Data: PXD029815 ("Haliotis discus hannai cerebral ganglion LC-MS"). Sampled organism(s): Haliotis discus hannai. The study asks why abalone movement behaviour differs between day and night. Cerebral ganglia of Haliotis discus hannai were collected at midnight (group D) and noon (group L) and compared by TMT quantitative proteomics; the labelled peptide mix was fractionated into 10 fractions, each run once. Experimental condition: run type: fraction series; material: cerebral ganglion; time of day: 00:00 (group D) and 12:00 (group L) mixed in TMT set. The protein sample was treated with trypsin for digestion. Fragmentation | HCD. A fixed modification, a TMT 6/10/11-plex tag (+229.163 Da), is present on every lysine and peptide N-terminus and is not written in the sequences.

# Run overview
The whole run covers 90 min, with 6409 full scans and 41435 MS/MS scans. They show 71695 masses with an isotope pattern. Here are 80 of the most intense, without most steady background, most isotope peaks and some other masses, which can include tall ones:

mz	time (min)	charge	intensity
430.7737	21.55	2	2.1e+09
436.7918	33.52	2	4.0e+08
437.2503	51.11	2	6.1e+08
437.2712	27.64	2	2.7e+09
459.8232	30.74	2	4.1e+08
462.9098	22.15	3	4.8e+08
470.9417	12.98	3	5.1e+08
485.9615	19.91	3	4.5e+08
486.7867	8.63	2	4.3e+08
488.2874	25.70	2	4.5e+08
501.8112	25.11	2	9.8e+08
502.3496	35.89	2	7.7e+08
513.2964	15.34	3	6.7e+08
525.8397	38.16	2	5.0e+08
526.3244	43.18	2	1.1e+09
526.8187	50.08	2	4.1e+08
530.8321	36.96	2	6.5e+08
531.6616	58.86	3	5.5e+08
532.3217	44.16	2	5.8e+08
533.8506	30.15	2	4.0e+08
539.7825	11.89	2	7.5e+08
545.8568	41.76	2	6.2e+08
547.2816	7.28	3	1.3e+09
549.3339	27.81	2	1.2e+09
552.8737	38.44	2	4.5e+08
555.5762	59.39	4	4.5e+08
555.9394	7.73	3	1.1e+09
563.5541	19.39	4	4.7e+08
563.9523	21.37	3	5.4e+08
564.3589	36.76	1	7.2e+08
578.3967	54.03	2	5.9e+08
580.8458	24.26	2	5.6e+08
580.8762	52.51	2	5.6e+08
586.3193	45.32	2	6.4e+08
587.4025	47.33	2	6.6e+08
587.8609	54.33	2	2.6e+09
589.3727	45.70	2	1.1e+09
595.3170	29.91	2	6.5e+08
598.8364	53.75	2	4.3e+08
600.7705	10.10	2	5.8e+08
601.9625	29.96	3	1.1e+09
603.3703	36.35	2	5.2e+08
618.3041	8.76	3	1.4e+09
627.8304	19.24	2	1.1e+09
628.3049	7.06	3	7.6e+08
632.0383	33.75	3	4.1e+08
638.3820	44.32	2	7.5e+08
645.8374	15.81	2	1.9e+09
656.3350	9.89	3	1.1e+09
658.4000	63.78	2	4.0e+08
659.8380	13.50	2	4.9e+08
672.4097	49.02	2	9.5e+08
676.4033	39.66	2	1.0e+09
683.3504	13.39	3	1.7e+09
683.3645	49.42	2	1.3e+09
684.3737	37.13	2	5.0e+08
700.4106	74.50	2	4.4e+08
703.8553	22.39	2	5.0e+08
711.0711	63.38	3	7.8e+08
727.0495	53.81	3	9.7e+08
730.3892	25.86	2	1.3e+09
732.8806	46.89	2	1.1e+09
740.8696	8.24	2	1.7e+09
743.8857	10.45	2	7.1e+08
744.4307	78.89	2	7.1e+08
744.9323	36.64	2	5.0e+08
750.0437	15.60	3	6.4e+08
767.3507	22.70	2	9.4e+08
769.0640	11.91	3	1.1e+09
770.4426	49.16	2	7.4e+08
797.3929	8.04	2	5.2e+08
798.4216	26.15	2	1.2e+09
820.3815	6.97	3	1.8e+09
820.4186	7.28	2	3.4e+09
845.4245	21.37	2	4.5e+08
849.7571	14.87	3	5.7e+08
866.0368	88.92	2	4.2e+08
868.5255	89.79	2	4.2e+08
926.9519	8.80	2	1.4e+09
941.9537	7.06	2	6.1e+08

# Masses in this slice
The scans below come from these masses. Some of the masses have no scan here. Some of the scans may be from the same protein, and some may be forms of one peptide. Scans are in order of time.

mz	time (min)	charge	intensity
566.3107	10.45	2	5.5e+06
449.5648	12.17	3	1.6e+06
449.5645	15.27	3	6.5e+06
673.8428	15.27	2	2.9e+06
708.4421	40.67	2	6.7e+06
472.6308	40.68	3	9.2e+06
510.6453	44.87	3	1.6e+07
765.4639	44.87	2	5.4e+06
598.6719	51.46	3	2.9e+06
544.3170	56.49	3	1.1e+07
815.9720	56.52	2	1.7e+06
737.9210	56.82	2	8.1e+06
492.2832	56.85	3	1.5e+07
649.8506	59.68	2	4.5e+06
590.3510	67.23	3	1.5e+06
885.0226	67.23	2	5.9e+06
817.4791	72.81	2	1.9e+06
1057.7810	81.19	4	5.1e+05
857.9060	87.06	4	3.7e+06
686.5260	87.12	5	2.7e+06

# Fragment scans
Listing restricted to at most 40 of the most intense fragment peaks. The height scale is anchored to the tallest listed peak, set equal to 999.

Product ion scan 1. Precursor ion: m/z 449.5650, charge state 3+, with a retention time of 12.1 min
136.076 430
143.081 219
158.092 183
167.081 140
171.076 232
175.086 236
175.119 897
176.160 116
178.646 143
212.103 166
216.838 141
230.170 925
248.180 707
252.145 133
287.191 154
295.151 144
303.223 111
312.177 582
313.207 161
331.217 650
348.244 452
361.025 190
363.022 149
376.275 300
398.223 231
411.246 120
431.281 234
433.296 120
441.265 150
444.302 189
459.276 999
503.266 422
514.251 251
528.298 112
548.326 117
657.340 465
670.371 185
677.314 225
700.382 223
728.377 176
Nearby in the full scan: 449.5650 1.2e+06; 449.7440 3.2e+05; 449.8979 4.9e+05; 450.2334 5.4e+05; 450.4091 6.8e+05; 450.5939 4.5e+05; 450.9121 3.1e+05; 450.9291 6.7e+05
Labelled peaks: {"175.119": "y1", "312.177": "y2", "514.251": "y3", "677.314": "y4", "331.217": "b1", "459.276": "b2", "670.371": "b4", "158.092": "y1-NH3", "295.151": "y2-NH3", "441.265": "b2-H2O", "303.223": "a1", "431.281": "a2", "212.103": "int PN", "136.076": "Imm-Y", "230.170": "tag ion"}
ID: TQPNYW(ox)HR
Assignment confidence: 90%
Source protein: Hemocyanin type 1 (A0A7R6RYX0, Haliotis discus)

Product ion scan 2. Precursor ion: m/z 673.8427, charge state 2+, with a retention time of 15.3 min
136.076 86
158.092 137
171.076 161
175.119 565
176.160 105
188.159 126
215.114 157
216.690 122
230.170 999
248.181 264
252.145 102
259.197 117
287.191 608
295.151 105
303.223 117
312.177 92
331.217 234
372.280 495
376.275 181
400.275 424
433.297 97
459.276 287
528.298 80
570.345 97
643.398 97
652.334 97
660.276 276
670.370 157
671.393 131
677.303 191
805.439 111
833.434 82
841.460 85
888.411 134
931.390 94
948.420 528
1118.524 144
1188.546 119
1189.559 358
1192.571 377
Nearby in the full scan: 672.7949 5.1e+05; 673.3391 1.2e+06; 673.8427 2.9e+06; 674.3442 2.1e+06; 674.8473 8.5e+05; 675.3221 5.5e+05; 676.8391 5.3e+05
The same neutral mass as scan 1, at another charge, but 3 min later. Recurring here: that scan's b1, b2, b4, y1 and y2.
Labelled peaks: {"175.119": "y1", "312.177": "y2", "888.411": "y6", "331.217": "b1", "459.276": "b2", "670.370": "b4", "833.434": "b5", "158.092": "y1-NH3", "295.151": "y2-NH3", "303.223": "a1", "805.439": "a5", "136.076": "Imm-Y", "230.170": "tag ion"}
ID: TQPNYW(ox)HR
Assignment confidence: 90%
Source protein: Hemocyanin type 1 (A0A7R6RYX0, Haliotis discus)

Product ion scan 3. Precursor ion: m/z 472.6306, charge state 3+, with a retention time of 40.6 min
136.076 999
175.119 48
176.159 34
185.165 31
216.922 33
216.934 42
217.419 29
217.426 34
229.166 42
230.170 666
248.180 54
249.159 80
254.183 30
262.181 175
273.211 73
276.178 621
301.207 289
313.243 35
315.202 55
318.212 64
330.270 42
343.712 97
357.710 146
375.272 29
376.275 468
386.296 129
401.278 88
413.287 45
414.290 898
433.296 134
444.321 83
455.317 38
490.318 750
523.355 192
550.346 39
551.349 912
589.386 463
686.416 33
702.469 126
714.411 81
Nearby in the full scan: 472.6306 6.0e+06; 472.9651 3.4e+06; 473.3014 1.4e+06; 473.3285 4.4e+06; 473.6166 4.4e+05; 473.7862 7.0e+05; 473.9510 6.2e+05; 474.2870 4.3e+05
Labelled peaks: {"376.275": "y1", "433.296": "y2", "490.318": "y3", "589.386": "y4", "702.469": "y5", "301.207": "b1", "414.290": "b2", "551.349": "b3", "276.178": "b3++", "714.411": "b4", "357.710": "b4++", "273.211": "a1", "386.296": "a2", "523.355": "a3", "686.416": "a4", "136.076": "Imm-Y", "230.170": "tag ion"}
ID: AIHYLVGGK
Assignment confidence: 99%
Source protein: Hemocyanin type 1 (A0A7R6RYX0, Haliotis discus)

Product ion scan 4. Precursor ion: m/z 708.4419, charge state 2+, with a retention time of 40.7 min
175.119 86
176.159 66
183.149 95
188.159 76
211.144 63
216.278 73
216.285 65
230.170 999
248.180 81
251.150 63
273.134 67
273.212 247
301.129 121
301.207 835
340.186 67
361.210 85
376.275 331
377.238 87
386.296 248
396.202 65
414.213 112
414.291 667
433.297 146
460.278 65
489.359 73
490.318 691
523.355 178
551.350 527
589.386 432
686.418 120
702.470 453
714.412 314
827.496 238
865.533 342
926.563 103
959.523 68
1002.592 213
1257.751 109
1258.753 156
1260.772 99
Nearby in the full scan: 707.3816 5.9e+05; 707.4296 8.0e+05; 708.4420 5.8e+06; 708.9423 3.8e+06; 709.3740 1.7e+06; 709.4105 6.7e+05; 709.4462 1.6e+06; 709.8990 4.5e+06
The same neutral mass as scan 3, at another charge and at about the same time. Recurring here: that scan's b2, b3, b4, y1, y2, y3, y4 and y5.
Labelled peaks: {"376.275": "y1", "433.297": "y2", "490.318": "y3", "589.386": "y4", "702.470": "y5", "865.533": "y6", "1002.592": "y7", "301.207": "b1", "414.291": "b2", "551.350": "b3", "714.412": "b4", "827.496": "b5", "926.563": "b6", "273.212": "a1", "386.296": "a2", "523.355": "a3", "686.418": "a4", "251.150": "int IH", "273.134": "int HY-CO", "301.129": "int HY", "414.213": "int IHY", "230.170": "tag ion"}
ID: AIHYLVGGK
Assignment confidence: 99%
Source protein: Hemocyanin type 1 (A0A7R6RYX0, Haliotis discus)

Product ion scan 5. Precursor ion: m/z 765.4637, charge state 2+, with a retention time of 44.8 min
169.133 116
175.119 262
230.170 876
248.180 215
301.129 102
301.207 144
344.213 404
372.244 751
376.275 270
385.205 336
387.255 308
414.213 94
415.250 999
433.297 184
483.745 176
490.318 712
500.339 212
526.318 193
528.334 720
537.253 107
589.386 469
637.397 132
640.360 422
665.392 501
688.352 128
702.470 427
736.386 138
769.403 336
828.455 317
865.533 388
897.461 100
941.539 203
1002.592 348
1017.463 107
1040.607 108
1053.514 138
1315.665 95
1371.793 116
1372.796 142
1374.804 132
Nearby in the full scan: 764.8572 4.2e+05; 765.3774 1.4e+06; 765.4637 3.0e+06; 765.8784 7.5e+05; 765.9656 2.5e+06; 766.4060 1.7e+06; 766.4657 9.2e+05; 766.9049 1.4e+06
Compared with scan 3, the neutral mass is about 114.04 Da heavier. Recurring here: that scan's y1, y2, y3, y4 and y5. Moved by the same mass: that scan's b1 to 415.250 (b2 here), b2 to 528.334 (b3 here), b3 to 665.392 (b4 here), b4 to 828.455 (b5 here).
Labelled peaks: {"376.275": "y1", "433.297": "y2", "490.318": "y3", "589.386": "y4", "702.470": "y5", "865.533": "y6", "1002.592": "y7", "344.213": "b1", "415.250": "b2", "528.334": "b3", "665.392": "b4", "828.455": "b5", "941.539": "b6", "1040.607": "b7", "387.255": "a2", "500.339": "a3", "637.397": "a4", "301.129": "int HY", "414.213": "int IHY", "230.170": "tag ion"}
ID: NAIHYLVGGK
Assignment confidence: 99%
Source protein: Hemocyanin type 1 (A0A7R6RYX0, Haliotis discus)

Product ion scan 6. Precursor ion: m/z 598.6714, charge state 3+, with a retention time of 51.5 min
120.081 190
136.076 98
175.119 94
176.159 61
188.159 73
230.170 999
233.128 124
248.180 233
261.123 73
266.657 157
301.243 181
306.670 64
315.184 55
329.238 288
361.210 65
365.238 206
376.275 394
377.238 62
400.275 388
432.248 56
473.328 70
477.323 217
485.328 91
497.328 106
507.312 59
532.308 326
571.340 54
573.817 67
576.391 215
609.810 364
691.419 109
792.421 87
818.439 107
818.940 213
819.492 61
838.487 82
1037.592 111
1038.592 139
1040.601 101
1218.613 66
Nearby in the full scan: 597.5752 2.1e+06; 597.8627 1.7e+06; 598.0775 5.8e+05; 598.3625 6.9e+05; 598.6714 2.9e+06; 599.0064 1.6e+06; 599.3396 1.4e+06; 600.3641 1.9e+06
Labelled peaks: {"376.275": "y1", "477.323": "y2", "576.391": "y3", "691.419": "y4", "838.487": "y5", "1218.613": "b7", "609.810": "b7++", "532.308": "b2-NH3", "266.657": "b2-NH3++", "315.184": "b3-NH3++", "792.421": "b4-NH3", "365.238": "a1", "120.081": "Imm-F", "136.076": "Imm-Y", "230.170": "tag ion"}
ID: YRPYFFDVTK
Assignment confidence: 99%
Source protein: Hemocyanin type 1 (A0A7R6RYX0, Haliotis discus)

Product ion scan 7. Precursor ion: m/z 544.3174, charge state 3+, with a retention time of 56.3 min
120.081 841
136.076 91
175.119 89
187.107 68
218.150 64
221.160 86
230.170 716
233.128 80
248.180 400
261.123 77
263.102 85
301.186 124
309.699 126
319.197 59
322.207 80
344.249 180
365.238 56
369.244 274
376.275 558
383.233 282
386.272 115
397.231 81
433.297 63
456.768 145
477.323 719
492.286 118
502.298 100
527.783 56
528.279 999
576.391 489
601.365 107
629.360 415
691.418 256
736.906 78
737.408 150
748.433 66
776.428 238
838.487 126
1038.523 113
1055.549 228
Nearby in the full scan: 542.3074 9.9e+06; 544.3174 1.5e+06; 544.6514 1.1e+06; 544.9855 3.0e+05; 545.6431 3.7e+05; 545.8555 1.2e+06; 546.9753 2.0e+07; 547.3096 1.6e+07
Compared with scan 6, the neutral mass is about 163.06 Da lighter. Recurring here: that scan's y1, y2, y3, y4 and y5. Shifted by that mass, divided by the ion's charge: that scan's b7 to 1055.549 (b6 here), b7++ to 528.279 (b6++ here).
Labelled peaks: {"376.275": "y1", "477.323": "y2", "576.391": "y3", "691.418": "y4", "838.487": "y5", "386.272": "b1", "397.231": "b4++", "1055.549": "b6", "528.279": "b6++", "629.360": "b3-NH3", "776.428": "b4-NH3", "1038.523": "b6-NH3", "233.128": "int PY-CO", "261.123": "int PY", "263.102": "int FD", "120.081": "Imm-F", "136.076": "Imm-Y", "230.170": "tag ion"}
ID: RPYFFDVTK
Assignment confidence: 99%
Source protein: Hemocyanin type 1 (A0A7R6RYX0, Haliotis discus)

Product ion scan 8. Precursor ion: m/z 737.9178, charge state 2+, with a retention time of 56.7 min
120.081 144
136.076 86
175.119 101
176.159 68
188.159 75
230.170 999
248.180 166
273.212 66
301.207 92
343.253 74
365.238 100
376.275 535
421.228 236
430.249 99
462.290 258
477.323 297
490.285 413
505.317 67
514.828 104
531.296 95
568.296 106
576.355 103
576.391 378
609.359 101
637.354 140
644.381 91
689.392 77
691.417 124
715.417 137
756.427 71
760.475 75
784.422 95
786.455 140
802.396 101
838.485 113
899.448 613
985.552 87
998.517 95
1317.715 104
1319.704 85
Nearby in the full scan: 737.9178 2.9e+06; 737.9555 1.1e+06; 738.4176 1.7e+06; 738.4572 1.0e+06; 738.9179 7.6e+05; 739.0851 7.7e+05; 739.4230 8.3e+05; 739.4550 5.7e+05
Relative to scan 7, this peptide measures about 156.11 Da lighter. Recurring here: scan 7's y1, y2, y3, y4 and y5. Shifted by that mass: scan 7's b6 to 899.448 (b5 here).
Labelled peaks: {"376.275": "y1", "477.323": "y2", "576.391": "y3", "691.417": "y4", "838.485": "y5", "985.552": "y6", "490.285": "b2", "637.354": "b3", "784.422": "b4", "899.448": "b5", "998.517": "b6", "462.290": "a2", "609.359": "a3", "756.427": "a4", "120.081": "Imm-F", "136.076": "Imm-Y", "230.170": "tag ion"}
ID: PYFFDVTK
Assignment confidence: 99%
Source protein: Hemocyanin type 1 (A0A7R6RYX0, Haliotis discus)

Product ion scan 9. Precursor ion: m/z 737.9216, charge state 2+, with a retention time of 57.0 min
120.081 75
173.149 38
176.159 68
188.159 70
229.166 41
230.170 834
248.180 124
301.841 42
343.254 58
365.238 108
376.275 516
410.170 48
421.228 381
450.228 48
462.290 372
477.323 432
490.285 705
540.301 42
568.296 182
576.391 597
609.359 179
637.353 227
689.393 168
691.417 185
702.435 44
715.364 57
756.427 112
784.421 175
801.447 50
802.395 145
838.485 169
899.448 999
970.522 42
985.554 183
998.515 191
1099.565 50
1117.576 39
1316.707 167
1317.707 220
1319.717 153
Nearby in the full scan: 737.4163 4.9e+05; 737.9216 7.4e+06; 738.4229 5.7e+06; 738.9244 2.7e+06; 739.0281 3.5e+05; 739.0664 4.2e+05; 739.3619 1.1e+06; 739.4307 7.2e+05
Same precursor as scan 8 and at about the same time. The peaks in common include scan 8's b5, b6, y1, y2, y3, y4, y5 and y6.
Labelled peaks: {"376.275": "y1", "477.323": "y2", "576.391": "y3", "691.417": "y4", "838.485": "y5", "985.554": "y6", "490.285": "b2", "637.353": "b3", "784.421": "b4", "899.448": "b5", "998.515": "b6", "1099.565": "b7", "462.290": "a2", "609.359": "a3", "756.427": "a4", "970.522": "a6", "410.170": "int FFD", "120.081": "Imm-F", "230.170": "tag ion"}
ID: PYFFDVTK
Assignment confidence: 99%
Source protein: Hemocyanin type 1 (A0A7R6RYX0, Haliotis discus)

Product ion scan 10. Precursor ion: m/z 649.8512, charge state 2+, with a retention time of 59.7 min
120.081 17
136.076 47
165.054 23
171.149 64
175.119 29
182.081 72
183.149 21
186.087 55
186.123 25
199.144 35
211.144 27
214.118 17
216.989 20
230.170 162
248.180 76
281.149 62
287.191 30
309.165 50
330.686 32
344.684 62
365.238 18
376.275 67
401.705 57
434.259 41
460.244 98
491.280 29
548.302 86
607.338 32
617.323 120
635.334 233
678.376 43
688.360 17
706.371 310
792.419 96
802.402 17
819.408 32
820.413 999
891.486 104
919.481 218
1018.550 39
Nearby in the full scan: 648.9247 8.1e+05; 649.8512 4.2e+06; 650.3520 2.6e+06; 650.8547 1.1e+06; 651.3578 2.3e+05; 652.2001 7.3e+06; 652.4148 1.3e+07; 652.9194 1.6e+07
Labelled peaks: {"182.081": "y1", "281.149": "y2", "287.191": "b1", "434.259": "b2", "491.280": "b3", "548.302": "b4", "635.334": "b5", "706.371": "b6", "820.413": "b7", "919.481": "b8", "1018.550": "b9", "617.323": "b5-H2O", "688.360": "b6-H2O", "802.402": "b7-H2O", "607.338": "a5", "678.376": "a6", "792.419": "a7", "891.486": "a8", "171.149": "int VV-CO", "186.087": "int AN", "186.123": "int NV-CO", "199.144": "int VV", "214.118": "int NV", "120.081": "Imm-F", "136.076": "Imm-Y", "230.170": "tag ion"}
ID: GFGGSANVVVY
Assignment confidence: 99%
Source protein: Hemocyanin type 1 (A0A7R6RYX0, Haliotis discus)

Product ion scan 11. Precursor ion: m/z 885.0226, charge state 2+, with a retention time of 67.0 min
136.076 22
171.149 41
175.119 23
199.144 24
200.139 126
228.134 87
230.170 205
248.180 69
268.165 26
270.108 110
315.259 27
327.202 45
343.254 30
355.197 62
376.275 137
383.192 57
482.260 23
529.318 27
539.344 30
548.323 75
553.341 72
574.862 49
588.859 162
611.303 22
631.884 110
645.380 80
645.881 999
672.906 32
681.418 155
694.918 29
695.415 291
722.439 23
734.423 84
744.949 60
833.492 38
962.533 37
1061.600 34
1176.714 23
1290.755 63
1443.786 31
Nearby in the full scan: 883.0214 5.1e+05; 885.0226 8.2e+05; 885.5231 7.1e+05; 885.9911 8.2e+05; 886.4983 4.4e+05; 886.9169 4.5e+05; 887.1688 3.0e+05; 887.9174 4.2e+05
Labelled peaks: {"343.254": "b1", "553.341": "b7++", "1176.714": "b8", "588.859": "b8++", "1290.755": "b9", "645.881": "b9++", "695.415": "b10++", "744.949": "b11++", "315.259": "a1", "171.149": "int VV-CO", "199.144": "int VV", "136.076": "Imm-Y", "230.170": "tag ion"}
ID: LKGFGGSANVVVY
Assignment confidence: 98%
Source protein: Hemocyanin type 1 (A0A7R6RYX0, Haliotis discus)

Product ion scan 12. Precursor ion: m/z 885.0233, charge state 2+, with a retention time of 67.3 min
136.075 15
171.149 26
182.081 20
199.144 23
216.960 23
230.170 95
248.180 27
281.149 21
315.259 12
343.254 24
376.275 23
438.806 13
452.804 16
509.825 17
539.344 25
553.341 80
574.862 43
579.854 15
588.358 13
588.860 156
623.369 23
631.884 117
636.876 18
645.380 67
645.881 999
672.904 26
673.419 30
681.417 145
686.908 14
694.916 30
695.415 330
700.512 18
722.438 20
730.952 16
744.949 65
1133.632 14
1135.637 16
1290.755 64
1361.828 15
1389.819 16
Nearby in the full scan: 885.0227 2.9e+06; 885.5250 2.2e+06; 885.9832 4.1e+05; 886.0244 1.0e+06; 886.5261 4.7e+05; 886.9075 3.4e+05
The same precursor as scan 11 and at about the same time. Shared peaks include that scan's b1, b7++, b8++, b9, b9++, b10++ and b11++.
Labelled peaks: {"182.081": "y1", "281.149": "y2", "343.254": "b1", "700.512": "b2", "509.825": "b6++", "553.341": "b7++", "588.860": "b8++", "1290.755": "b9", "645.881": "b9++", "1389.819": "b10", "695.415": "b10++", "744.949": "b11++", "579.854": "b8-H2O++", "636.876": "b9-H2O++", "686.908": "b10-NH3++", "315.259": "a1", "1361.828": "a10", "171.149": "int VV-CO", "199.144": "int VV", "136.075": "Imm-Y", "230.170": "tag ion"}
ID: LKGFGGSANVVVY
Assignment confidence: 99%
Source protein: Hemocyanin type 1 (A0A7R6RYX0, Haliotis discus)

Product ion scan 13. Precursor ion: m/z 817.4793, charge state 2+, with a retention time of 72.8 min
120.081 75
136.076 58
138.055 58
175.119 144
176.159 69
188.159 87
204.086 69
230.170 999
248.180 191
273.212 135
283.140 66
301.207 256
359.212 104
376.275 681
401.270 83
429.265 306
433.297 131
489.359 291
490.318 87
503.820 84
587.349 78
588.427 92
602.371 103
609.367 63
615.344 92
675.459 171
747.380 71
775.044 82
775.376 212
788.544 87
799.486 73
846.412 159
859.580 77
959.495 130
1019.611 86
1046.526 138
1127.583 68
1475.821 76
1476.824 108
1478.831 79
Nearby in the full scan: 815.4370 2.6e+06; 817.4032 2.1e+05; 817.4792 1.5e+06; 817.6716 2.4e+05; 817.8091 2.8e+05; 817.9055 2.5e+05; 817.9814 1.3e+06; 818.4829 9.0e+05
Labelled peaks: {"376.275": "y1", "433.297": "y2", "490.318": "y3", "359.212": "b1", "120.081": "Imm-F", "230.170": "tag ion"}
ID: EPIFIDSLGGK
Assignment confidence: 50%
Lower-ranked matches: other (50%)
Source protein: Hemocyanin type 1 (A0A7R6RYX0, Haliotis discus), if the peptide is right

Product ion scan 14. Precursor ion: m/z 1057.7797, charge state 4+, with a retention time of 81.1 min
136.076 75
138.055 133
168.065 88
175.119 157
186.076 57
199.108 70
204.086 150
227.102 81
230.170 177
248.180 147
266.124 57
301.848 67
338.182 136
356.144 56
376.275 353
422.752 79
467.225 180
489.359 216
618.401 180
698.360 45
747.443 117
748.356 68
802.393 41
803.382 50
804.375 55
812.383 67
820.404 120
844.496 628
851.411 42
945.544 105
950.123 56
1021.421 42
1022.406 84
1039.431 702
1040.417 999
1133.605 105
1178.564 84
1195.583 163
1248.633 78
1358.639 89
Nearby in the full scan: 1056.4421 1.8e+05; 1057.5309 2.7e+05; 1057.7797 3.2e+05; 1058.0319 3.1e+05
Labelled peaks: {"376.275": "y1", "489.359": "y2", "618.401": "y3", "747.443": "y4", "844.496": "y5", "422.752": "y5++", "945.544": "y6", "1133.605": "y8", "1248.633": "y9", "356.144": "int PEE", "136.076": "Imm-Y", "230.170": "tag ion"}
ID: QHSRPVDLFDYHQLGYSYDSLNLN(deam)GMTPEELK picked at isotope +2
Assignment confidence: 85%
Lower-ranked matches: other (15%)
Source protein: Hemocyanin type 1 (A0A7R6RYX0, Haliotis discus)

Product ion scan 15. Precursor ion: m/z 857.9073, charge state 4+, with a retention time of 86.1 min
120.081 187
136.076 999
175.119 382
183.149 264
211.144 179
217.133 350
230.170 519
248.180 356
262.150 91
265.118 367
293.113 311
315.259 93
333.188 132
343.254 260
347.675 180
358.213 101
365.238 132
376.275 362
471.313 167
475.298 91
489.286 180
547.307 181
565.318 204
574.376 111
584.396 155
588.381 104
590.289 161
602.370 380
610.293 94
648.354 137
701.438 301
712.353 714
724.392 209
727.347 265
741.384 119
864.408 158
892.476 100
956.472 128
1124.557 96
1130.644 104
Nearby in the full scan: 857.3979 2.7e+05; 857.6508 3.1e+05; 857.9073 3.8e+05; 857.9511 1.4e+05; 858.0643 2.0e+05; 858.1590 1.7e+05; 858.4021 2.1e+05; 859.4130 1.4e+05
Labelled peaks: {"175.119": "y1", "590.289": "y5", "727.347": "y6", "864.408": "y7", "1124.557": "y9", "741.384": "y12++", "365.238": "a1", "358.213": "int PIF", "120.081": "Imm-F", "136.076": "Imm-Y", "230.170": "tag ion"}
ID: YEYSMSNLDYTAYDPIFFLHHSNVDR picked at isotope +2
Assignment confidence: 60%
Lower-ranked matches: other (40%)
Source protein: Hemocyanin type 1 (A0A7R6RYX0, Haliotis discus), if the peptide is right

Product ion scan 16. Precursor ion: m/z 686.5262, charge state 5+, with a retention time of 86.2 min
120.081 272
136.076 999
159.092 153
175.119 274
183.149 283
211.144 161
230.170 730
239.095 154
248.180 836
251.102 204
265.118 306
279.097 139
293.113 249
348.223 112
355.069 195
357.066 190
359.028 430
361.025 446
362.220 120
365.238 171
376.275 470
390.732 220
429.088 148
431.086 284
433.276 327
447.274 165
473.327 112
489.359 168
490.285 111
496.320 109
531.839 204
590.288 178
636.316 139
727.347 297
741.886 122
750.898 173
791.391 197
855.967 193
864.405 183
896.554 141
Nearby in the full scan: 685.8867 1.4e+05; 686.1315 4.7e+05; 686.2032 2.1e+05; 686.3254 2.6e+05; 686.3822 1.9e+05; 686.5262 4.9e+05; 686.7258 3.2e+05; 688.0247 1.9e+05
Labelled peaks: {"175.119": "y1", "590.288": "y5", "727.347": "y6", "864.405": "y7", "636.316": "y10++", "365.238": "a1", "120.081": "Imm-F", "136.076": "Imm-Y", "230.170": "tag ion"}
ID: YEYSMSNLDYTAYDPIFFLHHSNVDR picked at isotope +2
Assignment confidence: 60%
Lower-ranked matches: other (40%)
Source protein: Hemocyanin type 1 (A0A7R6RYX0, Haliotis discus), if the peptide is right

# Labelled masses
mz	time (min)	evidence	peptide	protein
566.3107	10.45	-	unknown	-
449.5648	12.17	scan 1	TQPNYW(ox)HR	Hemocyanin type 1 (A0A7R6RYX0)
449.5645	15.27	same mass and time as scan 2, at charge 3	TQPNYW(ox)HR	Hemocyanin type 1 (A0A7R6RYX0)
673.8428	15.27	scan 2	TQPNYW(ox)HR	Hemocyanin type 1 (A0A7R6RYX0)
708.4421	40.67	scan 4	AIHYLVGGK	Hemocyanin type 1 (A0A7R6RYX0)
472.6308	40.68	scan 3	AIHYLVGGK	Hemocyanin type 1 (A0A7R6RYX0)
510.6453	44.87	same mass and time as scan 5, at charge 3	NAIHYLVGGK	Hemocyanin type 1 (A0A7R6RYX0)
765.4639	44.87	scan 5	NAIHYLVGGK	Hemocyanin type 1 (A0A7R6RYX0)
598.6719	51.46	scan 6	YRPYFFDVTK	Hemocyanin type 1 (A0A7R6RYX0)
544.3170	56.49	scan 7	RPYFFDVTK	Hemocyanin type 1 (A0A7R6RYX0)
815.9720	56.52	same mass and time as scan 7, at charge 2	RPYFFDVTK	Hemocyanin type 1 (A0A7R6RYX0)
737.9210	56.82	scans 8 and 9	PYFFDVTK	Hemocyanin type 1 (A0A7R6RYX0)
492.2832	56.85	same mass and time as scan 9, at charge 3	PYFFDVTK	Hemocyanin type 1 (A0A7R6RYX0)
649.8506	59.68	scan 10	GFGGSANVVVY	Hemocyanin type 1 (A0A7R6RYX0)
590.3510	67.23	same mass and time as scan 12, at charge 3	LKGFGGSANVVVY	Hemocyanin type 1 (A0A7R6RYX0)
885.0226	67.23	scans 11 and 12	LKGFGGSANVVVY	Hemocyanin type 1 (A0A7R6RYX0)
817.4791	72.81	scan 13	EPIFIDSLGGK (uncertain)	Hemocyanin type 1 (A0A7R6RYX0), if the peptide is right
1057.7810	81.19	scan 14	QHSRPVDLFDYHQLGYSYDSLNLN(deam)GMTPEELK picked at isotope +2	Hemocyanin type 1 (A0A7R6RYX0)
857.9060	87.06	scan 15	YEYSMSNLDYTAYDPIFFLHHSNVDR picked at isotope +2 (uncertain)	Hemocyanin type 1 (A0A7R6RYX0), if the peptide is right
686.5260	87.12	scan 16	YEYSMSNLDYTAYDPIFFLHHSNVDR picked at isotope +2 (uncertain)	Hemocyanin type 1 (A0A7R6RYX0), if the peptide is right

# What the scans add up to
- Scans 1, 2, 3, 4, 5, 6, 7, 8, 9, 10, 11, 12 and 14: 9 peptides of Hemocyanin type 1 (A0A7R6RYX0, Haliotis discus). These scans cover residues 135-142, 197-206, 277-308, 326-338 and 372-381 of its 3420 residues. Scans 13, 15 and 16 may belong here too.